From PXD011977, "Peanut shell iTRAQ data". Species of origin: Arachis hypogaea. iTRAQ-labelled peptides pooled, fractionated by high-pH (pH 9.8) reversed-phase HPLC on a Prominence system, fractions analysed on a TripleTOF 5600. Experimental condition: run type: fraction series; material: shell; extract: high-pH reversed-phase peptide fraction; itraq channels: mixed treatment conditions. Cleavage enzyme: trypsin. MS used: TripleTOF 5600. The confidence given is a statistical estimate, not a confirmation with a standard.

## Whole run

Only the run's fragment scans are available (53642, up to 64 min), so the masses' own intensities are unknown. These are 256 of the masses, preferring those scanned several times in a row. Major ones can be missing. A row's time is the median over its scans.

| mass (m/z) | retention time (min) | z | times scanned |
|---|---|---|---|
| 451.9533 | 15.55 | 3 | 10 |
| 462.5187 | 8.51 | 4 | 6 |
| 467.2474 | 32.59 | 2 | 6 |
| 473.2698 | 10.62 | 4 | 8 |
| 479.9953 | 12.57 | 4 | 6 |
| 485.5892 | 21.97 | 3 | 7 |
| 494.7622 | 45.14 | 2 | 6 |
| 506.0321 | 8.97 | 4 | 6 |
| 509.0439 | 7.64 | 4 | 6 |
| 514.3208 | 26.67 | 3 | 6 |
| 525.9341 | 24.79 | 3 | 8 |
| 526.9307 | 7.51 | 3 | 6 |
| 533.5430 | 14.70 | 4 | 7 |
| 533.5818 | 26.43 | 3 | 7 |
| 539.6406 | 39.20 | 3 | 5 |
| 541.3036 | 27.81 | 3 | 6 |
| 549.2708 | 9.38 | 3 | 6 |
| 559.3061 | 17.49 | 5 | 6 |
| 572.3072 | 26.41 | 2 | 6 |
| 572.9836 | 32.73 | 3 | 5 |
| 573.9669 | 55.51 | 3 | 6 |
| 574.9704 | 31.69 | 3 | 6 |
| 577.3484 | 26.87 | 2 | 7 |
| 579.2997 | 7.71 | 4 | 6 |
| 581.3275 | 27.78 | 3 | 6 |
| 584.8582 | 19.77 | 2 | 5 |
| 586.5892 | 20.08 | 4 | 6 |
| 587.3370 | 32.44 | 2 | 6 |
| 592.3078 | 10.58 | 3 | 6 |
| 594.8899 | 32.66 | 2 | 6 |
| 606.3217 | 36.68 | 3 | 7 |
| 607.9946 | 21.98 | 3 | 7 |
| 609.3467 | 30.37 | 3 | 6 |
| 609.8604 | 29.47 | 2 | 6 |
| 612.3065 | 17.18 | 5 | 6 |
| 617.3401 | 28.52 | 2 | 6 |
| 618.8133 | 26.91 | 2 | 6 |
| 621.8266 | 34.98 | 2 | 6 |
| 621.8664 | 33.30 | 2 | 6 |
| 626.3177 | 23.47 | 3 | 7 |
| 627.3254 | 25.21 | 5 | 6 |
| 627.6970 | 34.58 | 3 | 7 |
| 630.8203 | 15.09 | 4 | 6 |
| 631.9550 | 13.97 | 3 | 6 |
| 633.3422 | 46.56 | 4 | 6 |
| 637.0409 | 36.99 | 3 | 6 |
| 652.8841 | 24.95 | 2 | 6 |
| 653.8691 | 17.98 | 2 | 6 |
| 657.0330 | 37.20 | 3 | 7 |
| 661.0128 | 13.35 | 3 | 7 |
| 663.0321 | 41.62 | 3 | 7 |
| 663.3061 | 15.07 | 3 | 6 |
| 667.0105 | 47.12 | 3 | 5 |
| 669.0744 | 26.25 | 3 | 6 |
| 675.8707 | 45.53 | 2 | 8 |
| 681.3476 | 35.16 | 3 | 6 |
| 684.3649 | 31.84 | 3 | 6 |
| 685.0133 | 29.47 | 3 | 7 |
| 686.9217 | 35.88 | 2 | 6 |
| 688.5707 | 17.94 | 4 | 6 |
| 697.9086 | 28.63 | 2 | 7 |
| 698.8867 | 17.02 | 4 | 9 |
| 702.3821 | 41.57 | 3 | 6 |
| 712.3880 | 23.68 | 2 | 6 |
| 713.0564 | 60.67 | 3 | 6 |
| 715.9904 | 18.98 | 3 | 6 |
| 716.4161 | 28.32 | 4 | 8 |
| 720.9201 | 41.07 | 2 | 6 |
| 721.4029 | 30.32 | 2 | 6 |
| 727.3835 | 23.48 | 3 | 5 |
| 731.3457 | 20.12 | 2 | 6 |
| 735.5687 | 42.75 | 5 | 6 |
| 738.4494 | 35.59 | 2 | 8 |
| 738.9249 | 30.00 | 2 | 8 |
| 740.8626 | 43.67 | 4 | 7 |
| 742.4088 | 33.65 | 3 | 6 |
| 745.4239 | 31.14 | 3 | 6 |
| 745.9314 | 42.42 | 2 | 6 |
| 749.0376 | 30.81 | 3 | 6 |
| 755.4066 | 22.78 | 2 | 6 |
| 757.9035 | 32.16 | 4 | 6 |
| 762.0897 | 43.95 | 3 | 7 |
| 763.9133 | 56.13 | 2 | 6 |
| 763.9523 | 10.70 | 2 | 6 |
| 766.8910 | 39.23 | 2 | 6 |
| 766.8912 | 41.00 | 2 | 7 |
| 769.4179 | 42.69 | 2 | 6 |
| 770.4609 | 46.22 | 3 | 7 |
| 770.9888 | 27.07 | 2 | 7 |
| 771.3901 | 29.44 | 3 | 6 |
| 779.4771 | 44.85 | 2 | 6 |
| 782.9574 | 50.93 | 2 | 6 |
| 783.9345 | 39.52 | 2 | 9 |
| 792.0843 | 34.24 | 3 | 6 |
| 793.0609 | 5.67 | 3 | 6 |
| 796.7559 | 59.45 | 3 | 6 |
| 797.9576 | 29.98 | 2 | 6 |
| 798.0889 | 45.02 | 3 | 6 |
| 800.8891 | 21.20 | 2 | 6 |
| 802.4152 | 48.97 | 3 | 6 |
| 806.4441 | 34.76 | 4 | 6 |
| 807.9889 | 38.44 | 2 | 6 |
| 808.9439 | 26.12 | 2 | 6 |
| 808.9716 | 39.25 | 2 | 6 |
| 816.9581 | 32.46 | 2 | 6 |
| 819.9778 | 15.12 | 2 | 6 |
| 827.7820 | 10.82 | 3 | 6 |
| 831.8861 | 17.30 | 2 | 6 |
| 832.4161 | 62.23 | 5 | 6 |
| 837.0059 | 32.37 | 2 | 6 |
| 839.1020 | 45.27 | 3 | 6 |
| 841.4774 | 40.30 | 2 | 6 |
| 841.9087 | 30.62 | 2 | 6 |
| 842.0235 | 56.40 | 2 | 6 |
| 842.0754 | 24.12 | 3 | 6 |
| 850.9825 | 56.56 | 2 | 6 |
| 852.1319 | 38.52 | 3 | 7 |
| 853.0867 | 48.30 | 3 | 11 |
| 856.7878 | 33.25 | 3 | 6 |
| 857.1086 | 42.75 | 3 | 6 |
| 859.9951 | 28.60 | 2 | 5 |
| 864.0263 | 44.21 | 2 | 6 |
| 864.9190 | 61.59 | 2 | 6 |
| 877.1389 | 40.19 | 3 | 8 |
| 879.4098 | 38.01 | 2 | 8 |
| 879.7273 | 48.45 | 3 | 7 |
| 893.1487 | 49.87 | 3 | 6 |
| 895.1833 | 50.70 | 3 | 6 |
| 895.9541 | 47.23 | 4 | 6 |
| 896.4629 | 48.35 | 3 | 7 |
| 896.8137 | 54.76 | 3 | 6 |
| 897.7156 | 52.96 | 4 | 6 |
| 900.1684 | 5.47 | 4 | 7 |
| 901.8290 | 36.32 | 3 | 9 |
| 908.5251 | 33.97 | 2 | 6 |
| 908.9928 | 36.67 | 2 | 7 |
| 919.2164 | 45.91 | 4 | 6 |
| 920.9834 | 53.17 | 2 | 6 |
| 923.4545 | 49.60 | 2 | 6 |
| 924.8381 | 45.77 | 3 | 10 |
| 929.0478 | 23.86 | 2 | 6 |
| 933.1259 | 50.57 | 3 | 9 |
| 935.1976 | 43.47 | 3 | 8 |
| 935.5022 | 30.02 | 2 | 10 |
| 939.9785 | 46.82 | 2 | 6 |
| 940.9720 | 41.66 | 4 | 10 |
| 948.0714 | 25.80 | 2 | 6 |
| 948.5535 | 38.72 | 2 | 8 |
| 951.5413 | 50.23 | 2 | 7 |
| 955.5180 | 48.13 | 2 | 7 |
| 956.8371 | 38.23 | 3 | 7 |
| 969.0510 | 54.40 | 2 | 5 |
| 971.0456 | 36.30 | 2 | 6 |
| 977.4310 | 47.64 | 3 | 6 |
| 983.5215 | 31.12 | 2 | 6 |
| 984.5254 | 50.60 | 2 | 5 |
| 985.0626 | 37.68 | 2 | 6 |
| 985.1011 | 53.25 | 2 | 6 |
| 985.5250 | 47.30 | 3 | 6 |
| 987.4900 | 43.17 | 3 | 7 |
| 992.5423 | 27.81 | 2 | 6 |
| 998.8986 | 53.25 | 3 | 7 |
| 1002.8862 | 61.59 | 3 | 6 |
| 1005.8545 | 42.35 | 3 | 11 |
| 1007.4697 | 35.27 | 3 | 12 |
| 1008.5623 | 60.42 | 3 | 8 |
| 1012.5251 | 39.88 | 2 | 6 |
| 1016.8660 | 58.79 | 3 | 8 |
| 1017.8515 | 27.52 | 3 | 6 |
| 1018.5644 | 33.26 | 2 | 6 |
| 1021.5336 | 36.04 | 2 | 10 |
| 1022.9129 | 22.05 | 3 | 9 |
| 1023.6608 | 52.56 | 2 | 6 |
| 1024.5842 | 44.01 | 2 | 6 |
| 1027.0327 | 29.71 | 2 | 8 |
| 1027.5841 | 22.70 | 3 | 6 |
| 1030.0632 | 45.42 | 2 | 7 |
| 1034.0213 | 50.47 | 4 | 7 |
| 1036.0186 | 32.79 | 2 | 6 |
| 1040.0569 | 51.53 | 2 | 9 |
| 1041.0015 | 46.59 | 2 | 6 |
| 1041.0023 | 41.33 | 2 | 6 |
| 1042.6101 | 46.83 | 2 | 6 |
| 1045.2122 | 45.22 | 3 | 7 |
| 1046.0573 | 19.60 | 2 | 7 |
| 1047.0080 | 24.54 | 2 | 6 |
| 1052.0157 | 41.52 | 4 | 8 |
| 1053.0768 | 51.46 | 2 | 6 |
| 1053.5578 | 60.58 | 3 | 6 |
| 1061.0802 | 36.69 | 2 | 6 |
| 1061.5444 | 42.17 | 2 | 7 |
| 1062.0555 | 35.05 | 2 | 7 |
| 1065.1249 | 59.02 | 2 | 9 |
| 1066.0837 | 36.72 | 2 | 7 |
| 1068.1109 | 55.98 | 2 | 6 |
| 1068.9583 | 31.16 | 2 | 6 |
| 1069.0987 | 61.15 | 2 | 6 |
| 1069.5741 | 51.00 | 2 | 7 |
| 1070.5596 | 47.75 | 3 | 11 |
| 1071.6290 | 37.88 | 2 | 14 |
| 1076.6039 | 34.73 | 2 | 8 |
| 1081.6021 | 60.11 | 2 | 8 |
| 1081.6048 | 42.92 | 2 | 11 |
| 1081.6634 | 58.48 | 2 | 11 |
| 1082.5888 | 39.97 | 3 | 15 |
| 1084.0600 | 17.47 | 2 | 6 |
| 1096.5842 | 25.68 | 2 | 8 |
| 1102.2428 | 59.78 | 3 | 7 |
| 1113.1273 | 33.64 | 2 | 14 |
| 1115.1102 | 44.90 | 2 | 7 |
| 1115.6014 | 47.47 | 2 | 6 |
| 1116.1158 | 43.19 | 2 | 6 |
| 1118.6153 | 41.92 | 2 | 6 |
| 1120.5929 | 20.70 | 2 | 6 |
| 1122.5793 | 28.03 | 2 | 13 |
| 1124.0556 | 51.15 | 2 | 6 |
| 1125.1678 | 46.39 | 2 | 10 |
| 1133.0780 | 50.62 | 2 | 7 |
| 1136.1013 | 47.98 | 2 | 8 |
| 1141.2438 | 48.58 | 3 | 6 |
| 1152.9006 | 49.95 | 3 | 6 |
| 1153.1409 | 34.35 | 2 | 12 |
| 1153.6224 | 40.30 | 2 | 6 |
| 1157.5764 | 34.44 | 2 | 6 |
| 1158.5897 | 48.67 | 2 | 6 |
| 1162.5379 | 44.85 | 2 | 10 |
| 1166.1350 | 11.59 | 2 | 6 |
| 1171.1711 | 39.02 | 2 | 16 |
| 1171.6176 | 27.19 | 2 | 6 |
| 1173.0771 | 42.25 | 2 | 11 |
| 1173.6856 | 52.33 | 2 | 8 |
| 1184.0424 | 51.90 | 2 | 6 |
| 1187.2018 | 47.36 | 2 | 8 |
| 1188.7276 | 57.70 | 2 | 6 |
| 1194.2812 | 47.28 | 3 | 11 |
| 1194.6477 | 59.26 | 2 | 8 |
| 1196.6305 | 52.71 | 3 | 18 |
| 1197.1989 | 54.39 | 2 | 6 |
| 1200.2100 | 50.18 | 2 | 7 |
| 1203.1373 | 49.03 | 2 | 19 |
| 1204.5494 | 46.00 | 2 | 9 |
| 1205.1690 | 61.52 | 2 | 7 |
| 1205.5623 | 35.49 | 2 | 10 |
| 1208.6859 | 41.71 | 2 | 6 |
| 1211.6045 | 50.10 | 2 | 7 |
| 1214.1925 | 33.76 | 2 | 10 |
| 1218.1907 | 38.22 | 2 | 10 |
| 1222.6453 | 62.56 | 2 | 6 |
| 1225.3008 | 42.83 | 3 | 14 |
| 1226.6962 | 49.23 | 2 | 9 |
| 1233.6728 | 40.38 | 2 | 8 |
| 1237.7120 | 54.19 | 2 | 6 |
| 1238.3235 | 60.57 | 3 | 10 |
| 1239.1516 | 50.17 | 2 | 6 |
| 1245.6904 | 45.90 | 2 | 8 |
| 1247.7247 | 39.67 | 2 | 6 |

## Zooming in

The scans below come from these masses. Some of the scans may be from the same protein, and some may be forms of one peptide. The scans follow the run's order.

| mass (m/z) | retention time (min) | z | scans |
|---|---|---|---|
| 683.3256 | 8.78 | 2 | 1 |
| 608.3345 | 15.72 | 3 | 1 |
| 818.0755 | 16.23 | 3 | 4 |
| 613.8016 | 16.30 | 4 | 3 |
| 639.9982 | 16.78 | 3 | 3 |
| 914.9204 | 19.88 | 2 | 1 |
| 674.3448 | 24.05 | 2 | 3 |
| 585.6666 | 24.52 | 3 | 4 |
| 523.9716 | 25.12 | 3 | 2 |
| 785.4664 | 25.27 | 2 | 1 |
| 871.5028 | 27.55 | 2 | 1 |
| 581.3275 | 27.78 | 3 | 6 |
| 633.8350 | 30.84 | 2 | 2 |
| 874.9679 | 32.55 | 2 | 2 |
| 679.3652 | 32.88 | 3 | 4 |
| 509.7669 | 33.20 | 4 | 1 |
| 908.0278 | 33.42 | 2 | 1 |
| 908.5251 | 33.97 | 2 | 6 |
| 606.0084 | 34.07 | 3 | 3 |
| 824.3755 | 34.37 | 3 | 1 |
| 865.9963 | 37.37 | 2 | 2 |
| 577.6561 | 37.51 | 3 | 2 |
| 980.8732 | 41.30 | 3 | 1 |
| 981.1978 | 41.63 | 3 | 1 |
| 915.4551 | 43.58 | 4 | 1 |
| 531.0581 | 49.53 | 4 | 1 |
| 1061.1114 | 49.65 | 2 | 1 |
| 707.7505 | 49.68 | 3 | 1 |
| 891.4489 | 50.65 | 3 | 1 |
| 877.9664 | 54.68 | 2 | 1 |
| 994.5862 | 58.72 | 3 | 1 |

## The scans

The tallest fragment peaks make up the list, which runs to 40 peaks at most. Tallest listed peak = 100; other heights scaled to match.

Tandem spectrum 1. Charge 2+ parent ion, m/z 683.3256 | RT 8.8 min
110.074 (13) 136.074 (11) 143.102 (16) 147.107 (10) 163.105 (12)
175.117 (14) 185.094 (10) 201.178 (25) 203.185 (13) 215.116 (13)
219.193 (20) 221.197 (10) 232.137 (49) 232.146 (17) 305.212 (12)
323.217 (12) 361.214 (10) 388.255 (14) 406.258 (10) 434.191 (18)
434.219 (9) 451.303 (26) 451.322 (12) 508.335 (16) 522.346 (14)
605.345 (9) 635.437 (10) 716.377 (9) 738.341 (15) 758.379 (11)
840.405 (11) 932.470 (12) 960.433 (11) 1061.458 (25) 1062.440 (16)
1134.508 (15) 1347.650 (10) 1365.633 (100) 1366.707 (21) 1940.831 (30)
Annotation: 175.117 y1 +R | 232.137 y2 +G | 434.191 y4 +SN[Deamidated] | 406.258 b1 +[iTRAQ8plex]-T | 716.377 b3 +FY | 932.470 b5 +TD | 1134.508 b7 +SN[Deamidated] | 215.116 y2-NH3 | 1365.633 p | 136.074 imm Y
Match: [iTRAQ8plex]-TFYTDSN[Deamidated]GR
Confidence: very strong
Competing matches: none found
Protein: Alpha-mannosidase (Ahy_B08g089041, A0A444XWI3)

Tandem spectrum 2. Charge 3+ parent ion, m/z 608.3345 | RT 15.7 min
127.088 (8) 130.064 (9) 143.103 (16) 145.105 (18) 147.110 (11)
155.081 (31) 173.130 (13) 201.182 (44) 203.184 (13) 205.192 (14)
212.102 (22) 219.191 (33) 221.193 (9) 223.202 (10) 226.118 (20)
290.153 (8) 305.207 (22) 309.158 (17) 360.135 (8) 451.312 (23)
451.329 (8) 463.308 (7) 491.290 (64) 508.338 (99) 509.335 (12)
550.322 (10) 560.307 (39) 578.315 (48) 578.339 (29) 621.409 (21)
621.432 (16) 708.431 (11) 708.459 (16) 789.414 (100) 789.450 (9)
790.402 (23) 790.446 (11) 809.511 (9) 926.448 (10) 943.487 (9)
Annotation: 451.312 y1 +K[iTRAQ8plex] | 508.338 y2 +G | 621.432 y3 +I | 708.459 y4 +S | 809.511 y5 +T | 491.290 b1 +[iTRAQ8plex]-W | 578.315 b2 +S | 789.414 b4 +PN | 943.487 b6 +PG | 560.307 b2-H2O | 550.322 a2 | 155.081 internal PG | 212.102 internal PN | 226.118 internal PGA
Match: [iTRAQ8plex]-WSPNPGATSIGK[iTRAQ8plex]
Confidence: very strong
Competing matches: none found
Protein: Pyrophosphate--fructose 6-phosphate 1-phosphotransferase subunit alpha (PFP-ALPHA, A0A445B0R4)

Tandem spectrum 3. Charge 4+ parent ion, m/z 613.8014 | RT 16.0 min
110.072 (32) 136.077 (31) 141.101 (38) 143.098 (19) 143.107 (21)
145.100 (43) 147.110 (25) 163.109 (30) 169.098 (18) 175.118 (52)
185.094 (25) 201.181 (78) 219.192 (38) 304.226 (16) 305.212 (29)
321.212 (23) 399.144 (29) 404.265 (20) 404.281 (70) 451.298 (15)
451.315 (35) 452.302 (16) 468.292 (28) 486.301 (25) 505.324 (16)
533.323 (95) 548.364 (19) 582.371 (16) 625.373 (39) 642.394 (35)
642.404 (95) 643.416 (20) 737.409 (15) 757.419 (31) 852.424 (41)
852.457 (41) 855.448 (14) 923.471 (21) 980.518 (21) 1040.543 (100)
Annotation: 175.118 y1 +R | 642.404 y5 | 757.419 y6 +D | 1040.543 y9 +PAD | 404.281 b1 +[iTRAQ8plex]-V | 533.323 b2 +E | 737.409 b4 +FG | 923.471 b6 +DA | 625.373 y5-NH3 | 505.324 a2 | 141.101 internal PA-CO | 169.098 internal PA | 468.292 internal PTIR | 305.212 whole tag
Match: [iTRAQ8plex]-VEFGDATTTADPADDPTIRR
Confidence: strong
Competing matches: none found
Protein: Pyrophosphate--fructose 6-phosphate 1-phosphotransferase subunit alpha (PFP-ALPHA, A0A445B0R4)

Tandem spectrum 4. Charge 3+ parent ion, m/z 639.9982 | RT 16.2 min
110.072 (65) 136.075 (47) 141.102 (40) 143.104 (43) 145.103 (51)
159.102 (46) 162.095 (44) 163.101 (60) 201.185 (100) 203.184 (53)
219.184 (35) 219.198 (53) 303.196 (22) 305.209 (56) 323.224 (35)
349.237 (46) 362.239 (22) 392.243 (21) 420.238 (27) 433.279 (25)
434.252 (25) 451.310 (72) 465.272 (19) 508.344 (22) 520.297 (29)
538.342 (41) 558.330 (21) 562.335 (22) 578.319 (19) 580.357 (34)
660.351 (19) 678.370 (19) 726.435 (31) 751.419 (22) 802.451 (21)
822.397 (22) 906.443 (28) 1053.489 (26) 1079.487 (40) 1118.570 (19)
Annotation: 451.310 y1 +K[iTRAQ8plex] | 538.342 y2 +S | 726.435 y4 +ST | 392.243 b1 +[iTRAQ8plex]-S | 520.297 b2 +Q | 1079.487 b6 | 678.370 a3 | 305.209 whole tag
Match: [iTRAQ8plex]-SQWDEEISTSK[iTRAQ8plex]
Confidence: very strong
Competing matches: none found
Protein: Peptidyl-prolyl cis-trans isomerase (Ahy_B03g067941, A0A445A8I6)

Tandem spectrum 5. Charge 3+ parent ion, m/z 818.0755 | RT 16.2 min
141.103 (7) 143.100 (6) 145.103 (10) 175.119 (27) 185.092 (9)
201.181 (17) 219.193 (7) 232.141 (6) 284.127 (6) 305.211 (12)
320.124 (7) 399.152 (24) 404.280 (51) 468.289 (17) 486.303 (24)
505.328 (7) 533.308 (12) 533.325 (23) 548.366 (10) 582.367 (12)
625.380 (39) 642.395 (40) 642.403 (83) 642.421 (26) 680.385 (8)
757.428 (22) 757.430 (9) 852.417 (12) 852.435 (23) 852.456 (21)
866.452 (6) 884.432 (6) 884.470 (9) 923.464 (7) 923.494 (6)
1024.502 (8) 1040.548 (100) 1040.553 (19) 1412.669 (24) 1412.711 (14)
Same neutral mass as scan 3, in a different charge state and at about the same time. The peaks in common include scan 3's b1, b2, b6, y1, y5, y6 and y9.
Annotation: 175.119 y1 +R | 642.403 y5 | 757.430 y6 +D | 1040.548 y9 +PAD | 404.280 b1 +[iTRAQ8plex]-V | 533.325 b2 +E | 680.385 b3 +F | 852.435 b5 +GD | 923.464 b6 +A | 1412.669 b11 | 625.380 y5-NH3 | 505.328 a2 | 320.124 internal FGD | 399.152 internal DPAD | 468.289 internal PTIR | 305.211 whole tag
Match: [iTRAQ8plex]-VEFGDATTTADPADDPTIRR
Confidence: strong
Competing matches: none found
Protein: Pyrophosphate--fructose 6-phosphate 1-phosphotransferase subunit alpha (PFP-ALPHA, A0A445B0R4)

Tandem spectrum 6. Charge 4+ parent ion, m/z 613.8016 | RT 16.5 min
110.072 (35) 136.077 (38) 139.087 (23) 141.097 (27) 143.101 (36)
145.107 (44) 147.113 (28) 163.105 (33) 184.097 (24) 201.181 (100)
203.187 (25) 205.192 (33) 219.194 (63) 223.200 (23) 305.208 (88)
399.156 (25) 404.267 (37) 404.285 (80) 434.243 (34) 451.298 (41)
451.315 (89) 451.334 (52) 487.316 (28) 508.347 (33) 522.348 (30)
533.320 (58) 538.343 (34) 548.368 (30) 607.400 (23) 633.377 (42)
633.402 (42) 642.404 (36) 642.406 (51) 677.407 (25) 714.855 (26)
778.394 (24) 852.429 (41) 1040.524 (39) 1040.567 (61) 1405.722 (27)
The same precursor as scan 3. Recurring here: that scan's b1, b2 and y5.
Annotation: 642.404 y5 | 1040.567 y9 | 714.855 y13 2+ | 404.285 b1 +[iTRAQ8plex]-V | 533.320 b2 +E | 852.429 b5 +FGD
Match: [iTRAQ8plex]-VEFGDATTTADPADDPTIRR
Confidence: strong
Competing matches: none found
Protein: Pyrophosphate--fructose 6-phosphate 1-phosphotransferase subunit alpha (PFP-ALPHA, A0A445B0R4)

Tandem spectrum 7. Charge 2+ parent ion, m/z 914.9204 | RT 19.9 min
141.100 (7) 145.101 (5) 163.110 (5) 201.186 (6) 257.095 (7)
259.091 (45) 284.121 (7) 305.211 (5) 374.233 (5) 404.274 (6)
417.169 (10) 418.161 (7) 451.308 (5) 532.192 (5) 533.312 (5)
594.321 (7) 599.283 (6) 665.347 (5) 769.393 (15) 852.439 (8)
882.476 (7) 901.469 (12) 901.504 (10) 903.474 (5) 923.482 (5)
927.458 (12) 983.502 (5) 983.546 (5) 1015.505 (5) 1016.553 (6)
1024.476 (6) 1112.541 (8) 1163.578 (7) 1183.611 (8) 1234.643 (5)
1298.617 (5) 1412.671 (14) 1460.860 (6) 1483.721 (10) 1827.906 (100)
Relative to scan 5, this peptide measures about 623.38 Da lighter. The peaks in common include scan 5's b1, b5, b6 and b11. Moved by the same mass: that scan's y9 to 417.169 (y4 here).
Annotation: 417.169 y4 | 532.192 y5 +D | 404.274 b1 +[iTRAQ8plex]-V | 852.439 b5 | 923.482 b6 +A | 1412.671 b11 | 305.211 whole tag
Match: [iTRAQ8plex]-VEFGDATTTADPADD
Confidence: moderate
Competing matches: none found
Protein: Pyrophosphate--fructose 6-phosphate 1-phosphotransferase subunit alpha (PFP-ALPHA, A0A445B0R4), if the peptide is right

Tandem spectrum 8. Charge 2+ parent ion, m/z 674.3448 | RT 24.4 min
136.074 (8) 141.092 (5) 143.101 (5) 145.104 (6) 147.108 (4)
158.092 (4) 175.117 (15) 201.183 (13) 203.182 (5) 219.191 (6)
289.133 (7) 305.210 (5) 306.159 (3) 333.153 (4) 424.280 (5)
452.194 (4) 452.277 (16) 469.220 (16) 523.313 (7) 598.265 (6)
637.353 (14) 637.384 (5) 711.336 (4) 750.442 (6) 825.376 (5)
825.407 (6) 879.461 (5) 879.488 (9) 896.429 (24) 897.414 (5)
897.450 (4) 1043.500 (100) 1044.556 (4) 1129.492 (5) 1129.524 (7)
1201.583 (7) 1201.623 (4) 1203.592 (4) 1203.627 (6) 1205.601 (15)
Annotation: 175.117 y1 +R | 306.159 y2 +M | 469.220 y3 +Y | 598.265 y4 +E | 711.336 y5 +I | 825.407 y6 +N | 896.429 y7 +A | 452.277 b1 +[iTRAQ8plex]-F | 523.313 b2 +A | 637.353 b3 +N | 750.442 b4 +I | 879.488 b5 +E | 158.092 y1-NH3 | 289.133 y2-NH3 | 452.194 y3-NH3 | 424.280 a1 | 136.074 imm Y | 305.210 whole tag
Match: [iTRAQ8plex]-FANIEYMR
Confidence: very strong
Competing matches: none found
Protein: Aminotransferase class I/classII large domain-containing protein (Ahy_A03g011763, A0A445DRP2)

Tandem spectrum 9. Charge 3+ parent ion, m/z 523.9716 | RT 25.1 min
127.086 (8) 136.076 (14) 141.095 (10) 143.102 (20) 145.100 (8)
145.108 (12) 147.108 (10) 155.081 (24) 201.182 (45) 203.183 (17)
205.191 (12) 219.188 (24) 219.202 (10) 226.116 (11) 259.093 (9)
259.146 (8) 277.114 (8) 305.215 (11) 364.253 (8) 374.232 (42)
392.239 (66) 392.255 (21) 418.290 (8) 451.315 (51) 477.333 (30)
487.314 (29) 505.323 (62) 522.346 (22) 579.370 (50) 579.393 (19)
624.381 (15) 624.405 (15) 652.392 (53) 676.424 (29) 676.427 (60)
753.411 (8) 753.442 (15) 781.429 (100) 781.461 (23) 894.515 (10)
Annotation: 451.315 y1 +K[iTRAQ8plex] | 522.346 y2 +A | 579.370 y3 +G | 676.427 y4 +P | 392.239 b1 +[iTRAQ8plex]-S | 505.323 b2 +I | 652.392 b3 +F | 781.429 b4 +E | 894.515 b5 +I | 487.314 b2-H2O | 364.253 a1 | 477.333 a2 | 624.405 a3 | 127.086 internal PG-CO | 155.081 internal PG | 226.116 internal PGA | 277.114 internal FE
Match: [iTRAQ8plex]-SIFEIPGAK[iTRAQ8plex]
Confidence: very strong
Competing matches: none found
Protein: Aminotransferase class I/classII large domain-containing protein (Ahy_A03g011763, A0A445DRP2)

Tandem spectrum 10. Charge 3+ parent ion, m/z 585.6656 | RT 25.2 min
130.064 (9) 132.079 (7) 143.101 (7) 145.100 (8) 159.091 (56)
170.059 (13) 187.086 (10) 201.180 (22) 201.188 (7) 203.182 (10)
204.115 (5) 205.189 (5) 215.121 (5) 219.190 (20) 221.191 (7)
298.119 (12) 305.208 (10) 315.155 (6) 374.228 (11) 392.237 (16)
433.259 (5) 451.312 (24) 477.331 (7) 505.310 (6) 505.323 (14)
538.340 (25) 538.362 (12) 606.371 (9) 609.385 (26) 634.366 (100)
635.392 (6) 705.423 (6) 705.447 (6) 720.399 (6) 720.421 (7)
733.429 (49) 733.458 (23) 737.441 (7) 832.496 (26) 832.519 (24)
Annotation: 451.312 y1 +K[iTRAQ8plex] | 538.340 y2 +S | 609.385 y3 +A | 737.441 y4 +Q | 392.237 b1 +[iTRAQ8plex]-S | 505.323 b2 +L | 634.366 b3 +E | 733.429 b4 +V | 832.519 b5 +V | 720.421 y4-NH3 | 477.331 a2 | 606.371 a3 | 159.091 imm W | 305.208 whole tag
Match: [iTRAQ8plex]-SLEVVWQASK[iTRAQ8plex]
Confidence: very strong
Competing matches: none found
Protein: Alpha-mannosidase (Ahy_B08g089041, A0A444XWI3)

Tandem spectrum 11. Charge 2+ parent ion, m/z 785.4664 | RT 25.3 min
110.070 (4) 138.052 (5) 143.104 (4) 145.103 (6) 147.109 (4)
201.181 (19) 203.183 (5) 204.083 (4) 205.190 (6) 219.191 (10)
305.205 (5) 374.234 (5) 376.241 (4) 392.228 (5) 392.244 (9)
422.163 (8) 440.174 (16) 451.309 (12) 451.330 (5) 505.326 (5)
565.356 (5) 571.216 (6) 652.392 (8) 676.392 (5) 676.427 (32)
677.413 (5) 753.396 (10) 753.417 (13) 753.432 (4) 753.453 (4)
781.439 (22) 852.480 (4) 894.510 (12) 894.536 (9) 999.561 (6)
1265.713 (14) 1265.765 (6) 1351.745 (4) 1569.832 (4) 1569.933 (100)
The same neutral mass as scan 9, at another charge and at about the same time. Recurring here: that scan's b1, b2, b3, b4 and y4.
Annotation: 676.427 y4 | 392.244 b1 +[iTRAQ8plex]-S | 505.326 b2 +I | 652.392 b3 +F | 781.439 b4 +E | 1569.933 p
Match: [iTRAQ8plex]-SIFEIPGAK[iTRAQ8plex]
Confidence: very strong
Competing matches: none found
Protein: Aminotransferase class I/classII large domain-containing protein (Ahy_A03g011763, A0A445DRP2)

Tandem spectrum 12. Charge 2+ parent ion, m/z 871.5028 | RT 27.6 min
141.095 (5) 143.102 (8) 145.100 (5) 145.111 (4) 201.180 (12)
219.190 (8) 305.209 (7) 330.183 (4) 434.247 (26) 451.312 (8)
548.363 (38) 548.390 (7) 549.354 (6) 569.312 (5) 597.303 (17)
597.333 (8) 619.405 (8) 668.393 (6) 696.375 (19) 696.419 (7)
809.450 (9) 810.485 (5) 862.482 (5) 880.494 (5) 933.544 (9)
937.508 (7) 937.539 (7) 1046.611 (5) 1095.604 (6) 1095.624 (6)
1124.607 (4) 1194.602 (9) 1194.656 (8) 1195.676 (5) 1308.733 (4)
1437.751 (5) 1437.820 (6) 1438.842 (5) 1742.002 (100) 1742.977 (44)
Annotation: 451.312 y1 +K[iTRAQ8plex] | 548.363 y2 +P | 619.405 y3 +A | 933.544 y6 +AGW | 1046.611 y7 +I | 1308.733 y9 +YV | 434.247 b1 +[iTRAQ8plex]-E | 597.303 b2 +Y | 696.375 b3 +V | 809.450 b4 +I | 880.494 b5 +A | 937.539 b6 +G | 1194.656 b8 +WA | 862.482 b5-H2O | 569.312 a2 | 668.393 a3 | 305.209 whole tag
Match: [iTRAQ8plex]-EYVIAGWAPK[iTRAQ8plex]
Confidence: very strong
Competing matches: none found
Protein: Glutathione S-transferase (Ahy_B09g099553, A0A444XU46)

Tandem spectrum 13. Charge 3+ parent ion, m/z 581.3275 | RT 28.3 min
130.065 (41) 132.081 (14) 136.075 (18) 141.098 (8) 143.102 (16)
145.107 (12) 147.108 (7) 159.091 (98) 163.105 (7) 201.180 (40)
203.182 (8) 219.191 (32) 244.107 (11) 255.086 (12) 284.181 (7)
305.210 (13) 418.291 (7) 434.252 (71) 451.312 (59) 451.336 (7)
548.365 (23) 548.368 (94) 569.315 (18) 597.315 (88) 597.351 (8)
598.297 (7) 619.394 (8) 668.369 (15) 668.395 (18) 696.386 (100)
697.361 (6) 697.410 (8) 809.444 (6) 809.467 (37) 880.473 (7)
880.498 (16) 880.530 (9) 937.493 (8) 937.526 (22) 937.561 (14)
The same neutral mass as scan 12, at another charge. The peaks in common include that scan's b1, b2, b3, b4, b5, b6, y1 and y2.
Annotation: 451.312 y1 +K[iTRAQ8plex] | 548.368 y2 +P | 434.252 b1 +[iTRAQ8plex]-E | 597.315 b2 +Y | 696.386 b3 +V | 809.467 b4 +I | 880.498 b5 +A | 937.526 b6 +G | 569.315 a2 | 668.395 a3 | 244.107 internal GW | 136.075 imm Y | 159.091 imm W | 305.210 whole tag
Match: [iTRAQ8plex]-EYVIAGWAPK[iTRAQ8plex]
Confidence: very strong
Competing matches: none found
Protein: Glutathione S-transferase (Ahy_B09g099553, A0A444XU46)

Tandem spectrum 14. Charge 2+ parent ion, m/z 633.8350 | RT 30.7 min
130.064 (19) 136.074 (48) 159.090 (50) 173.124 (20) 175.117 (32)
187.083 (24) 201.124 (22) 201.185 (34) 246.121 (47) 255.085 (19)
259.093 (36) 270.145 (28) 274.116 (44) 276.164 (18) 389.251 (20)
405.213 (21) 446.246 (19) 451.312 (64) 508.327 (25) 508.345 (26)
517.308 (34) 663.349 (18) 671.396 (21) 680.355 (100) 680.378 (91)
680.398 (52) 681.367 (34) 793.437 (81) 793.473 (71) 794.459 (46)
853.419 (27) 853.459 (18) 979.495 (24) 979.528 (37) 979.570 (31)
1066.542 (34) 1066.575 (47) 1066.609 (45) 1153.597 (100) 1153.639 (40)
Annotation: 175.117 y1 +R | 276.164 y2 +T | 389.251 y3 +I | 517.308 y4 +Q | 680.378 y5 +Y | 979.528 y7 +WI | 1066.575 y8 +S | 1153.597 y9 +S | 201.124 b2 +IS | 663.349 y5-NH3 | 270.145 b3-H2O | 405.213 internal IYQ | 136.074 imm Y | 159.090 imm W
Match: ISSWIYQITR
Confidence: very strong
Competing matches: none found
Protein: Alpha-mannosidase (Ahy_B08g089041, A0A444XWI3)

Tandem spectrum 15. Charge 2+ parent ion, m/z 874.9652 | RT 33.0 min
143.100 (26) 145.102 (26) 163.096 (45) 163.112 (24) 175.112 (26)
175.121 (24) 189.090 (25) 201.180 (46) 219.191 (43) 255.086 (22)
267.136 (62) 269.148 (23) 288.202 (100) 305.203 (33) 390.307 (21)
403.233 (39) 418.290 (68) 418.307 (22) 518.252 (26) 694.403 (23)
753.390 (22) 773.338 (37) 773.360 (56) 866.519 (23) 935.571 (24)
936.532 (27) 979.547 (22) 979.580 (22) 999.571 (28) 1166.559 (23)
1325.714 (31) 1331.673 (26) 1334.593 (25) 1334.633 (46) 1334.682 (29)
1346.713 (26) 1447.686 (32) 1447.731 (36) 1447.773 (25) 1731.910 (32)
Annotation: nothing assigned
Match: no peptide assigned

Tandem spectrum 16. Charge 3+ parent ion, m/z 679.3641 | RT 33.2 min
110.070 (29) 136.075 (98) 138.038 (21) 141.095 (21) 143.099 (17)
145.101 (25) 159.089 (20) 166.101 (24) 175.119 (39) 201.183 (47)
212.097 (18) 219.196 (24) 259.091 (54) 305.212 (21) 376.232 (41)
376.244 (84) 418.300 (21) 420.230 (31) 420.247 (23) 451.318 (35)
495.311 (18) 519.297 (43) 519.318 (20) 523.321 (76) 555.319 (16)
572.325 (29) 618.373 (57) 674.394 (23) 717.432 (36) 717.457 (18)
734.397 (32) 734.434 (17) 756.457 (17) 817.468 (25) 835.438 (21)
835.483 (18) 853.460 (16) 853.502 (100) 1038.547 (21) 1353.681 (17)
Annotation: 175.119 y1 +R | 572.325 y4 +HFL | 756.457 y6 +LA | 853.502 y7 +P | 376.244 b1 +[iTRAQ8plex]-A | 523.321 b2 +F | 110.070 imm H | 136.075 imm Y | 305.212 whole tag
Match: [iTRAQ8plex]-AFPNTYGQPLAHFLR
Confidence: strong
Competing matches: none found
Protein: Pyrophosphate--fructose 6-phosphate 1-phosphotransferase subunit alpha (PFP-ALPHA, A0A445B0R4)

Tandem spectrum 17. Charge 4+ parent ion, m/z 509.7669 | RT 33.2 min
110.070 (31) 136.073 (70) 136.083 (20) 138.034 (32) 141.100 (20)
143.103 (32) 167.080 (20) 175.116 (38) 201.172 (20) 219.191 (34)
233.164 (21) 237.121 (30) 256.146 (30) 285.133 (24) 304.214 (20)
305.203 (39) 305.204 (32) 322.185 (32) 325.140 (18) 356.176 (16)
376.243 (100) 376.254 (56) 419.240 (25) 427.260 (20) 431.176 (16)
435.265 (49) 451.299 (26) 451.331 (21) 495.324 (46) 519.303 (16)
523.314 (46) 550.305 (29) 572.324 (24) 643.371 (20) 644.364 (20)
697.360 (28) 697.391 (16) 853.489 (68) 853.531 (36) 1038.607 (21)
The same neutral mass as scan 16, at another charge and at about the same time. Shared peaks include scan 16's b1, b2, y1, y4 and y7.
Annotation: 175.116 y1 +R | 435.265 y3 +FL | 572.324 y4 +H | 643.371 y5 +A | 322.185 y5 2+ | 853.489 y7 +PL | 427.260 y7 2+ | 376.254 b1 +[iTRAQ8plex]-A | 523.314 b2 +F | 495.324 a2 | 419.240 internal PLAH | 110.070 imm H | 136.073 imm Y
Match: [iTRAQ8plex]-AFPNTYGQPLAHFLR
Confidence: very strong
Competing matches: none found
Protein: Pyrophosphate--fructose 6-phosphate 1-phosphotransferase subunit alpha (PFP-ALPHA, A0A445B0R4)

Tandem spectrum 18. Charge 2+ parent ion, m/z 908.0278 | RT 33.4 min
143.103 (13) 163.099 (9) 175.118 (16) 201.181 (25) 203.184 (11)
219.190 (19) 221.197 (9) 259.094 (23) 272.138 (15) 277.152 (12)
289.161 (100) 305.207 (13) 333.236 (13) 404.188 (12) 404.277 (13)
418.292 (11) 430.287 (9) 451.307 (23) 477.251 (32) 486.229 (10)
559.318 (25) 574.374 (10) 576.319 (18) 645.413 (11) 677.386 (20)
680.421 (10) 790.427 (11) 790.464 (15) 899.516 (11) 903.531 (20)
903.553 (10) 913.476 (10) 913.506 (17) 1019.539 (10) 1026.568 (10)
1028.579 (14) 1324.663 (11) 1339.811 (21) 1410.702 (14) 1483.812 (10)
Annotation: 175.118 y1 +R | 289.161 y2 +N | 576.319 b3 +[iTRAQ8plex]-GDV | 677.386 b4 +T | 790.464 b5 +I | 903.553 b6 +L | 272.138 y2-NH3 | 899.516 p-NH3 2+
Match: [iTRAQ8plex]-GDVTILPTLVVNNR
Confidence: strong
Competing matches: none found
Protein: EGF-like domain-containing protein (Ahy_A09g042227, A0A445BF67)

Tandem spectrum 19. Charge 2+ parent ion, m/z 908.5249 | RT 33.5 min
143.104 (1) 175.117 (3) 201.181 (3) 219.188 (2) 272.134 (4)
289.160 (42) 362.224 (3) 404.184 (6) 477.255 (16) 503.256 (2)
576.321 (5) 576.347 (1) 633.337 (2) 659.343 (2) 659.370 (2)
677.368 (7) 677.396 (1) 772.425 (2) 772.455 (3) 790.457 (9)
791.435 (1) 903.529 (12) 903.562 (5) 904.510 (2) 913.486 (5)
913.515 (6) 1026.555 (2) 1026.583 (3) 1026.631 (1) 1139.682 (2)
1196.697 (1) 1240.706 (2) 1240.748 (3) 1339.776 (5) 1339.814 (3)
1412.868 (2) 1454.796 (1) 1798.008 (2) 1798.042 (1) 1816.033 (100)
Relative to scan 18, the neutral mass is about 0.99 Da heavier. Shared peaks include that scan's b3, b5, y1 and y2.
Annotation: 175.117 y1 +R | 289.160 y2 +N | 404.184 y3 +N[Deamidated] | 503.256 y4 +V | 913.515 y8 | 1026.583 y9 +L | 1139.682 y10 +I | 1240.706 y11 +T | 1339.776 y12 +V | 1454.796 y13 +D | 362.224 b1 +[iTRAQ8plex]-G | 477.255 b2 +D | 576.321 b3 +V | 677.368 b4 +T | 790.457 b5 +I | 903.529 b6 +L | 1412.868 b11 | 272.134 y2-NH3 | 659.370 b4-H2O | 772.455 b5-H2O | 1196.697 b9-H2O | 1816.033 p
Match: [iTRAQ8plex]-GDVTILPTLVVN[Deamidated]NR
Confidence: very strong
Competing matches: none found
Protein: EGF-like domain-containing protein (Ahy_A09g042227, A0A445BF67)

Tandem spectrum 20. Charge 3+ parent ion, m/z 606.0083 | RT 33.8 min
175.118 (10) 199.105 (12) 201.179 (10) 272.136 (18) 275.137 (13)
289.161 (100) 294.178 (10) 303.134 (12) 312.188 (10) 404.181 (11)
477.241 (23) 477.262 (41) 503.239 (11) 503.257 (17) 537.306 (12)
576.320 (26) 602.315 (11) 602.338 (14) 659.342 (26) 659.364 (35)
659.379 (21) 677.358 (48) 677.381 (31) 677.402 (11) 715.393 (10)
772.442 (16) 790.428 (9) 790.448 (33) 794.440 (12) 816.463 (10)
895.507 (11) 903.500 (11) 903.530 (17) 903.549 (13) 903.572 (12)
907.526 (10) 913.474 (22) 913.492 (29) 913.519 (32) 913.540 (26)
Same neutral mass as scan 19, at another charge and at about the same time. The peaks in common include that scan's b4, b5, b6, y1, y2, y3, y4 and y8.
Annotation: 175.118 y1 +R | 289.161 y2 +N | 404.181 y3 +N[Deamidated] | 503.257 y4 +V | 602.315 y5 +V | 816.463 y7 +TL | 913.519 y8 +P | 477.262 b2 +[iTRAQ8plex]-GD | 576.320 b3 +V | 677.381 b4 +T | 790.448 b5 +I | 903.549 b6 +L | 272.136 y2-NH3 | 895.507 y8-H2O | 659.364 b4-H2O | 772.442 b5-H2O
Match: [iTRAQ8plex]-GDVTILPTLVVN[Deamidated]NR
Confidence: very strong
Competing matches: none found
Protein: EGF-like domain-containing protein (Ahy_A09g042227, A0A445BF67)

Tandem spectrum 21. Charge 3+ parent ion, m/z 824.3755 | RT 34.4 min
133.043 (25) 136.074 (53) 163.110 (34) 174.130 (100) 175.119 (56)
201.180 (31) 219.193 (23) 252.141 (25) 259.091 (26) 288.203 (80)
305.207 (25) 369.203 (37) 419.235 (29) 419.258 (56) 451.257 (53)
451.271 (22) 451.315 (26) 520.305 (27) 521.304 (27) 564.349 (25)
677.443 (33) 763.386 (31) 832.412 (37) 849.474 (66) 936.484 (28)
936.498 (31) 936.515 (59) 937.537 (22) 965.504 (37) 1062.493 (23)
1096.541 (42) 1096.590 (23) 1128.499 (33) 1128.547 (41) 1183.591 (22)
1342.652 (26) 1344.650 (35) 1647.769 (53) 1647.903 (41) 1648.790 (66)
Annotation: 175.119 y1 +R | 288.203 y2 +I | 451.271 y3 +Y | 564.349 y4 +L | 677.443 y5 +L | 849.474 y7 +GD | 936.515 y8 +S | 1096.541 y9 +C[Carbamidomethyl] | 1183.591 y10 +S | 419.258 b1 +[iTRAQ8plex]-N | 520.305 b2 +T | 1128.547 b7 | 832.412 b5-H2O | 133.043 imm C(cam) | 136.074 imm Y
Match: [iTRAQ8plex]-NTWGSYDC[Carbamidomethyl]SC[Carbamidomethyl]SGDLLYIR
Confidence: very strong
Competing matches: none found
Protein: EGF-like domain-containing protein (Ahy_A09g042227, A0A445BF67)

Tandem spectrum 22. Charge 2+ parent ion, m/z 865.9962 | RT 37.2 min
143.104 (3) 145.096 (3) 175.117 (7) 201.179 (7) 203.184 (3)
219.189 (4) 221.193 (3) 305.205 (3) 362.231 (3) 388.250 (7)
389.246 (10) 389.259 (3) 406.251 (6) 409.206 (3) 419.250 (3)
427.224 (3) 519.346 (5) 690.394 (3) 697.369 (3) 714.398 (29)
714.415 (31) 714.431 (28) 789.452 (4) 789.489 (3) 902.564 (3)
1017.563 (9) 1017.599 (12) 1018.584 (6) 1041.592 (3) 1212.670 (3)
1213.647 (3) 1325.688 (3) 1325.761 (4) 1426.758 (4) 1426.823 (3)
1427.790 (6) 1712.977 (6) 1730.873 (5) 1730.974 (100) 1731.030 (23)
Annotation: 175.117 y1 +R | 389.246 y3 +TI | 714.415 y6 +PLD | 1041.592 y9 +VID | 1212.670 y11 +GN | 1325.761 y12 +L | 519.346 b2 +[iTRAQ8plex]-TL | 789.489 b5 +GNV | 902.564 b6 +I | 1017.599 b7 +D | 1426.758 b11-NH3
Match: [iTRAQ8plex]-TLGNVIDPLDTIR
Confidence: very strong
Competing matches: none found
Protein: valine--tRNA ligase (Ahy_B06g083982, A0A444YQZ8)

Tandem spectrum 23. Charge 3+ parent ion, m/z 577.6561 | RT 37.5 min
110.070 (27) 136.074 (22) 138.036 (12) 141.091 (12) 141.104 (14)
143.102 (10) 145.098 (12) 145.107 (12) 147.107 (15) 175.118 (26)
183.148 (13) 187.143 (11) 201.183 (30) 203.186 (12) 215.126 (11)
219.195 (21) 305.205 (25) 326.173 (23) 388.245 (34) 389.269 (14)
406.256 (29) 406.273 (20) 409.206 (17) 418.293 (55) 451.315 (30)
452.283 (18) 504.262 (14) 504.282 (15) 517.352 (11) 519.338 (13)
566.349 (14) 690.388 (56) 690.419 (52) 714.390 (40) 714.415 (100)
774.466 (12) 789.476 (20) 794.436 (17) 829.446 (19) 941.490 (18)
Same neutral mass as scan 22, in a different charge state and at about the same time. The peaks in common include that scan's b2, b5, y1 and y6.
Annotation: 175.118 y1 +R | 504.282 y4 +DTI | 714.415 y6 +PL | 829.446 y7 +D | 406.256 b1 +[iTRAQ8plex]-T | 519.338 b2 +L | 690.419 b4 +GN | 789.476 b5 +V | 326.173 internal IDP
Match: [iTRAQ8plex]-TLGNVIDPLDTIR
Confidence: very strong
Competing matches: none found
Protein: valine--tRNA ligase (Ahy_B06g083982, A0A444YQZ8)

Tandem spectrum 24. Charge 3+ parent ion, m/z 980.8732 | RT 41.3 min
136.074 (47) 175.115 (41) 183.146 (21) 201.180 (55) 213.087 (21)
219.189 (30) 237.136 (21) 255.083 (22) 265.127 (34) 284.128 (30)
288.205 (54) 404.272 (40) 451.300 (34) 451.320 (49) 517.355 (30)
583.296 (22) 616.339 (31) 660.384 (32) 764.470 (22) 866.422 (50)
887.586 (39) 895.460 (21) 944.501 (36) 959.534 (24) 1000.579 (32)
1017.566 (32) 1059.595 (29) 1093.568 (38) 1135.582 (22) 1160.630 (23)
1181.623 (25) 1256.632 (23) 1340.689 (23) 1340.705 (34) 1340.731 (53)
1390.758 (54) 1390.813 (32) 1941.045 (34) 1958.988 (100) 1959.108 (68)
Annotation: 451.320 y1 +K[iTRAQ8plex] | 944.501 y6 | 1340.705 y10 | 887.586 b6 | 1390.758 b11 | 959.534 p-CH4SO 3+
Match: [iTRAQ8plex]-VISLGIGDTTEPIPDAITSAM[Oxidation]SK[iTRAQ8plex]
Confidence: weak
Competing matches: none found
Protein: Aminotransferase class I/classII large domain-containing protein (Ahy_A03g011763, A0A445DRP2), if the peptide is right

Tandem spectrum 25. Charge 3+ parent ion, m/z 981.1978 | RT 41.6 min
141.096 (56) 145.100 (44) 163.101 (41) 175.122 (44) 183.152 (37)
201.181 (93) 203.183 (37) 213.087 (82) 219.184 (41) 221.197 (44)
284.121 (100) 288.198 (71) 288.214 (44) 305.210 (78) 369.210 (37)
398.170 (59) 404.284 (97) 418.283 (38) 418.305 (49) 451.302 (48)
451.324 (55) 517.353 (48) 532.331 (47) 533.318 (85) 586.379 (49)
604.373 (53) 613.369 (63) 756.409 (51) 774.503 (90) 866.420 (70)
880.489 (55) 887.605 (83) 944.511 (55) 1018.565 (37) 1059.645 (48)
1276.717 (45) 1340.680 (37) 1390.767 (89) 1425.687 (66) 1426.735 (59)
Annotation: 451.324 y1 +K[iTRAQ8plex] | 756.409 y4 +AM[Oxidation]S | 944.511 y6 +TS | 1340.680 y10 | 404.284 b1 +[iTRAQ8plex]-V | 774.503 b5 | 1059.645 b8 +IGD | 1390.767 b11 +TTE | 1276.717 y10-CH4SO | 586.379 b3-H2O
Match: [iTRAQ8plex]-VISLGIGDTTEPIPDAITSAM[Oxidation]SK[iTRAQ8plex] isolated at M+1
Confidence: strong
Competing matches: none found
Protein: Aminotransferase class I/classII large domain-containing protein (Ahy_A03g011763, A0A445DRP2)

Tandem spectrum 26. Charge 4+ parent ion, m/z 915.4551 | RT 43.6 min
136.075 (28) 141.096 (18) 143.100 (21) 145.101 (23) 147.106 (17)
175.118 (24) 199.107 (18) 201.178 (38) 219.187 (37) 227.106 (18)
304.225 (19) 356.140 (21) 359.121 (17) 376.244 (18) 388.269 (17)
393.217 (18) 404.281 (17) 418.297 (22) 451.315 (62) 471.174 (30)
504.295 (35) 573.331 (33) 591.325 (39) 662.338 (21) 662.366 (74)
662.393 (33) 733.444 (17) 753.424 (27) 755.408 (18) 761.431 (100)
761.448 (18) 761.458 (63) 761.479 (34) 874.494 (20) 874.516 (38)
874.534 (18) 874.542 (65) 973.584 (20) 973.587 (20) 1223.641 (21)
Annotation: 451.315 y1 +K[iTRAQ8plex] | 753.424 y5 | 376.244 b1 +[iTRAQ8plex]-A | 504.295 b3 +GA | 591.325 b4 +S | 662.366 b5 +A | 761.448 b6 +V | 874.534 b7 +L | 973.587 b8 +V | 573.331 b4-H2O | 733.444 a6 | 356.140 internal PEE
Match: [iTRAQ8plex]-AGASAVLVADDIDENLITM[Oxidation]DTPEEDGSSAK[iTRAQ8plex]
Confidence: weak
Competing matches: none found
Protein: EGF-like domain-containing protein (Ahy_A09g042227, A0A445BF67), if the peptide is right

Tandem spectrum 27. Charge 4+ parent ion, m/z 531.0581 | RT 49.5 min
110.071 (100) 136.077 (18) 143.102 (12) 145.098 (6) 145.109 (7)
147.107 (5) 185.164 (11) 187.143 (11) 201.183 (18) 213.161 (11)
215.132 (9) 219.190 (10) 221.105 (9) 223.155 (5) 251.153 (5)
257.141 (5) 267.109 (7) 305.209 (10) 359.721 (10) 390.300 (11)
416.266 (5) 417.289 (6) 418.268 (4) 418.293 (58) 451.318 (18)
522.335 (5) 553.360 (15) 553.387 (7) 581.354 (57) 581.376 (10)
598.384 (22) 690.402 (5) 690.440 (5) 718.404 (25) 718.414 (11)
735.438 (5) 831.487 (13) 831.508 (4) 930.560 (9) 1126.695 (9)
Annotation: 451.318 y1 +K[iTRAQ8plex] | 598.384 y2 +F | 735.438 y3 +H | 418.293 b1 +[iTRAQ8plex]-L | 581.354 b2 +Y | 718.414 b3 +H | 831.508 b4 +L | 930.560 b5 +V | 522.335 b6 2+ +I | 1126.695 b7-H2O | 390.300 a1 | 553.360 a2 | 267.109 internal EH | 110.071 imm H | 136.077 imm Y | 305.209 whole tag
Match: [iTRAQ8plex]-LYHLVITLEHFK[iTRAQ8plex]
Confidence: very strong
Competing matches: none found
Protein: Glutathione S-transferase (Ahy_B09g099553, A0A444XU46)

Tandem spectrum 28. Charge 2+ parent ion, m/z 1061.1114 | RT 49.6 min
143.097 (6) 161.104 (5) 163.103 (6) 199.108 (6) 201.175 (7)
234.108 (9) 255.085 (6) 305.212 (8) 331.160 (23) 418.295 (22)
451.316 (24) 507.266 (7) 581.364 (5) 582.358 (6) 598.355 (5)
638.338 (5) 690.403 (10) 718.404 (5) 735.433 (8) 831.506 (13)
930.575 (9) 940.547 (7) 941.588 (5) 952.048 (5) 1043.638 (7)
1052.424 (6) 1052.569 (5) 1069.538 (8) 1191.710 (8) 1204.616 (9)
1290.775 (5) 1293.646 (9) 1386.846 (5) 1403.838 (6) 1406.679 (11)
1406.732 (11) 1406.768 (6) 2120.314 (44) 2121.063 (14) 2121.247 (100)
Same neutral mass as scan 27, at another charge and at about the same time. The peaks in common include scan 27's b1, b2, b4, b5, y1 and y3.
Annotation: 451.316 y1 +K[iTRAQ8plex] | 735.433 y3 +HF | 1191.710 y7 | 1290.775 y8 +V | 1403.838 y9 +L | 418.295 b1 +[iTRAQ8plex]-L | 581.364 b2 +Y | 831.506 b4 +HL | 930.575 b5 +V | 1043.638 b6 +I | 1386.846 b9 +TLE | 305.212 whole tag
Match: [iTRAQ8plex]-LYHLVITLEHFK[iTRAQ8plex]
Confidence: very strong
Competing matches: none found
Protein: Glutathione S-transferase (Ahy_B09g099553, A0A444XU46)

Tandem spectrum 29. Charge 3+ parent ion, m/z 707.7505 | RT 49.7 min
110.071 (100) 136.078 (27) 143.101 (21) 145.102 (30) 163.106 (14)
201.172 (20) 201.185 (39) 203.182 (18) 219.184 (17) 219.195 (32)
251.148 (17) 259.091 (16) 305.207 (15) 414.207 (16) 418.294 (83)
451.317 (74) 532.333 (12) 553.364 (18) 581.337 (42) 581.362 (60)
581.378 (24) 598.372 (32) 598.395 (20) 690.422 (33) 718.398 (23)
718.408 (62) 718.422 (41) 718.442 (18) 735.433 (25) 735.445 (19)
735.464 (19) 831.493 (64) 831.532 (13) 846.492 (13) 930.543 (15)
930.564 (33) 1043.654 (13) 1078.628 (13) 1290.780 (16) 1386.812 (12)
The same neutral mass as scan 28, at another charge and at about the same time. The peaks in common include scan 28's b1, b2, b4, b5, b6, y1, y3 and y8.
Annotation: 451.317 y1 +K[iTRAQ8plex] | 598.395 y2 +F | 735.445 y3 +H | 1078.628 y6 +TLE | 1290.780 y8 +VI | 418.294 b1 +[iTRAQ8plex]-L | 581.362 b2 +Y | 718.422 b3 +H | 831.493 b4 +L | 930.564 b5 +V | 1043.654 b6 +I | 1386.812 b9 +TLE | 846.492 y4-H2O | 553.364 a2 | 690.422 a3 | 251.148 internal HL | 110.071 imm H | 136.078 imm Y
Match: [iTRAQ8plex]-LYHLVITLEHFK[iTRAQ8plex]
Confidence: very strong
Competing matches: none found
Protein: Glutathione S-transferase (Ahy_B09g099553, A0A444XU46)

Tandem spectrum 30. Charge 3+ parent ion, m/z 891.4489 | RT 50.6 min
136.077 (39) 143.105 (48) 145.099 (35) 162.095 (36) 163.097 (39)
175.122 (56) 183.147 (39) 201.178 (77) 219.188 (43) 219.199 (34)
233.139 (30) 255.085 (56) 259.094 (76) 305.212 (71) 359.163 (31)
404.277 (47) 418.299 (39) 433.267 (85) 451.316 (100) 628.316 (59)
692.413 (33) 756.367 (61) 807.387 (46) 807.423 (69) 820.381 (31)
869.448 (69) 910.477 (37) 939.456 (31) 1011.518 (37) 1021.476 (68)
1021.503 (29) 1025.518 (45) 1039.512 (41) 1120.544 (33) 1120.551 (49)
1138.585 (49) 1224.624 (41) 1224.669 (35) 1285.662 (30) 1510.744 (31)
Annotation: 175.122 y1 +R | 820.381 y6 | 1120.544 y19 2+ | 433.267 b1 +[iTRAQ8plex]-Q | 807.423 b5 | 1039.512 b7 +MT | 1138.585 b8 +V | 1285.662 b9 +F | 1021.503 b7-H2O | 1120.551 b8-H2O | 1011.518 a7
Match: [iTRAQ8plex]-QSTADMTVFVQNLLQQM[Oxidation]QNR
Confidence: strong
Competing matches: none found
Protein: Heat shock factor-binding protein (Ahy_A06g027029, A0A445CME2)

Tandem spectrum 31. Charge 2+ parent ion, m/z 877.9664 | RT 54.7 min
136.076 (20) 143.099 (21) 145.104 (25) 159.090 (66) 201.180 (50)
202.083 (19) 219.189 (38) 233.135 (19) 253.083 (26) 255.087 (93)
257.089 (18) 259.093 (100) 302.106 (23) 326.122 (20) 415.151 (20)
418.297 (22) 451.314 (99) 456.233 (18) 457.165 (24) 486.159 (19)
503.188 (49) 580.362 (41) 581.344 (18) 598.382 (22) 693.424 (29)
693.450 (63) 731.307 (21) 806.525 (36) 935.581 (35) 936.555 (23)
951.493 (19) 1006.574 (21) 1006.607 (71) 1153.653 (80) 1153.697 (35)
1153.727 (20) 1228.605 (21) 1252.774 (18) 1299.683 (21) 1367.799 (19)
Annotation: 451.314 y1 +K[iTRAQ8plex] | 580.362 y2 +E | 693.450 y3 +L | 806.525 y4 +I | 935.581 y5 +E | 1006.607 y6 +A | 1153.697 y7 +F | 1367.799 y9 +DV | 202.083 b2 +NS | 503.188 b4 +WD | 486.159 b4-NH3 | 731.307 b6-H2O | 159.090 imm W
Match: NSWDVFAEILEK[iTRAQ8plex]
Confidence: very strong
Competing matches: none found
Protein: Aminotransferase class I/classII large domain-containing protein (Ahy_A03g011763, A0A445DRP2)

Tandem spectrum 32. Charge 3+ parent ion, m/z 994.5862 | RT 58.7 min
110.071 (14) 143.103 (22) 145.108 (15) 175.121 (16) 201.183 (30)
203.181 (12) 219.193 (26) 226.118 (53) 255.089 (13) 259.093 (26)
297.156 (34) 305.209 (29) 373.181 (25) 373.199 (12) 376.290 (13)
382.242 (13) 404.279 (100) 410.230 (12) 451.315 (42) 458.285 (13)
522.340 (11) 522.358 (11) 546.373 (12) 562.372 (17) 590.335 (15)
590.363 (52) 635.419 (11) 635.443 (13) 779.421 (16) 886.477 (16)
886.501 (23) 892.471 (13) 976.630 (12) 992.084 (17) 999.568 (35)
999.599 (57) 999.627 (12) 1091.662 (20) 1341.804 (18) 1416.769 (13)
Annotation: 451.315 y1 +K[iTRAQ8plex] | 522.358 y2 +A | 635.443 y3 +I | 976.630 y6 +LLD | 1091.662 y7 +D | 1341.804 y9 +HL | 992.084 y15 2+ | 404.279 b1 +[iTRAQ8plex]-V | 590.363 b2 +W | 886.501 b5 +PQA | 999.599 b6 +I | 376.290 a1 | 562.372 a2 | 226.118 internal PQ | 297.156 internal PQA | 110.071 imm H
Match: [iTRAQ8plex]-VWPQAIPQFLVGHLDLLDIAK[iTRAQ8plex]
Confidence: very strong
Competing matches: none found
Protein: Protoporphyrinogen oxidase (Ahy_A09g045116, A0A445BLL4)

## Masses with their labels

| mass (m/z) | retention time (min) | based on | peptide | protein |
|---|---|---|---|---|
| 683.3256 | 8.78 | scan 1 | [iTRAQ8plex]-TFYTDSN[Deamidated]GR | Alpha-mannosidase (A0A444XWI3) |
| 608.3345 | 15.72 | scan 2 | [iTRAQ8plex]-WSPNPGATSIGK[iTRAQ8plex] | PFP-ALPHA |
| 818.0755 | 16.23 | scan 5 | [iTRAQ8plex]-VEFGDATTTADPADDPTIRR | PFP-ALPHA |
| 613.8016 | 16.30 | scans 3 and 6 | [iTRAQ8plex]-VEFGDATTTADPADDPTIRR | PFP-ALPHA |
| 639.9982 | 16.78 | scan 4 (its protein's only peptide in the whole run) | [iTRAQ8plex]-SQWDEEISTSK[iTRAQ8plex] | Peptidyl-prolyl cis-trans isomerase (A0A445A8I6) (rests on one peptide) |
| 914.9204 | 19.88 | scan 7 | [iTRAQ8plex]-VEFGDATTTADPADD (uncertain) | PFP-ALPHA, if the peptide is right |
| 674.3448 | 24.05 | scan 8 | [iTRAQ8plex]-FANIEYMR | Aminotransferase class I/classII large domain-containing protein (A0A445DRP2) |
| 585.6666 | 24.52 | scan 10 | [iTRAQ8plex]-SLEVVWQASK[iTRAQ8plex] | Alpha-mannosidase (A0A444XWI3) |
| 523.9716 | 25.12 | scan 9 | [iTRAQ8plex]-SIFEIPGAK[iTRAQ8plex] | Aminotransferase class I/classII large domain-containing protein (A0A445DRP2) |
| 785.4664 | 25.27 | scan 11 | [iTRAQ8plex]-SIFEIPGAK[iTRAQ8plex] | Aminotransferase class I/classII large domain-containing protein (A0A445DRP2) |
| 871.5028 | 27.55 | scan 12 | [iTRAQ8plex]-EYVIAGWAPK[iTRAQ8plex] | Glutathione S-transferase (A0A444XU46) |
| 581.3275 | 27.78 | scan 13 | [iTRAQ8plex]-EYVIAGWAPK[iTRAQ8plex] | Glutathione S-transferase (A0A444XU46) |
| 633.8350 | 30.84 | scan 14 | ISSWIYQITR | Alpha-mannosidase (A0A444XWI3) |
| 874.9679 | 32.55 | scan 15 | not assigned | - |
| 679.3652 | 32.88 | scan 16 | [iTRAQ8plex]-AFPNTYGQPLAHFLR | PFP-ALPHA |
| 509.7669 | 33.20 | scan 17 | [iTRAQ8plex]-AFPNTYGQPLAHFLR | PFP-ALPHA |
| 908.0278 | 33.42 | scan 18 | [iTRAQ8plex]-GDVTILPTLVVNNR | EGF-like domain-containing protein (A0A445BF67) |
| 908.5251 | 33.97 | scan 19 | [iTRAQ8plex]-GDVTILPTLVVN[Deamidated]NR | EGF-like domain-containing protein (A0A445BF67) |
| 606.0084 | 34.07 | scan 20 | [iTRAQ8plex]-GDVTILPTLVVN[Deamidated]NR | EGF-like domain-containing protein (A0A445BF67) |
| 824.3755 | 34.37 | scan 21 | [iTRAQ8plex]-NTWGSYDC[Carbamidomethyl]SC[Carbamidomethyl]SGDLLYIR | EGF-like domain-containing protein (A0A445BF67) |
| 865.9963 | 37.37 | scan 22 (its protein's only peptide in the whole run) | [iTRAQ8plex]-TLGNVIDPLDTIR | valine--tRNA ligase (A0A444YQZ8) (rests on one peptide) |
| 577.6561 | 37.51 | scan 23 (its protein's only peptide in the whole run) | [iTRAQ8plex]-TLGNVIDPLDTIR | valine--tRNA ligase (A0A444YQZ8) (rests on one peptide) |
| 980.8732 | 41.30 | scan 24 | [iTRAQ8plex]-VISLGIGDTTEPIPDAITSAM[Oxidation]SK[iTRAQ8plex] (uncertain) | Aminotransferase class I/classII large domain-containing protein (A0A445DRP2), if the peptide is right |
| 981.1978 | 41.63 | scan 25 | [iTRAQ8plex]-VISLGIGDTTEPIPDAITSAM[Oxidation]SK[iTRAQ8plex] isolated at M+1 | Aminotransferase class I/classII large domain-containing protein (A0A445DRP2) |
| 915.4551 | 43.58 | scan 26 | [iTRAQ8plex]-AGASAVLVADDIDENLITM[Oxidation]DTPEEDGSSAK[iTRAQ8plex] (uncertain) | EGF-like domain-containing protein (A0A445BF67), if the peptide is right |
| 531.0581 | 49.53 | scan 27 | [iTRAQ8plex]-LYHLVITLEHFK[iTRAQ8plex] | Glutathione S-transferase (A0A444XU46) |
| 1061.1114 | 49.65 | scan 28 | [iTRAQ8plex]-LYHLVITLEHFK[iTRAQ8plex] | Glutathione S-transferase (A0A444XU46) |
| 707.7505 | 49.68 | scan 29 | [iTRAQ8plex]-LYHLVITLEHFK[iTRAQ8plex] | Glutathione S-transferase (A0A444XU46) |
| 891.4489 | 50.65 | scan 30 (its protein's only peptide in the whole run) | [iTRAQ8plex]-QSTADMTVFVQNLLQQM[Oxidation]QNR | Heat shock factor-binding protein (A0A445CME2) (rests on one peptide) |
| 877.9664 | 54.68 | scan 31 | NSWDVFAEILEK[iTRAQ8plex] | Aminotransferase class I/classII large domain-containing protein (A0A445DRP2) |
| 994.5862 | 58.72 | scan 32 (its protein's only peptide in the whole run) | [iTRAQ8plex]-VWPQAIPQFLVGHLDLLDIAK[iTRAQ8plex] | Protoporphyrinogen oxidase (A0A445BLL4) (rests on one peptide) |

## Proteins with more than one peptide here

- Scans 1, 10 and 14: 3 peptides of Alpha-mannosidase (Ahy_B08g089041, A0A444XWI3). These scans cover residues 257-266, 733-742 and 782-790 of its 1055 residues.
- Scans 2, 3, 5, 6, 16 and 17: 3 peptides of Pyrophosphate--fructose 6-phosphate 1-phosphotransferase subunit alpha (PFP-ALPHA, A0A445B0R4). These scans cover residues 71-105 and 556-567 of its 680 residues. Scan 7 may belong here too.
- Scans 8, 9, 11, 25 and 31: 4 peptides of Aminotransferase class I/classII large domain-containing protein (Ahy_A03g011763, A0A445DRP2). These scans cover residues 92-114, 209-216, 285-293 and 407-418 of its 460 residues. Scan 24 may belong here too.
- Scans 12, 13, 27, 28 and 29: 2 peptides of Glutathione S-transferase (Ahy_B09g099553, A0A444XU46). These scans cover residues 157-168 and 200-209 of its 212 residues.
- Scans 18, 19, 20 and 21: 2 peptides of EGF-like domain-containing protein (Ahy_A09g042227, A0A445BF67). These scans cover residues 371-384 and 559-576 of its 652 residues. Scan 26 may belong here too.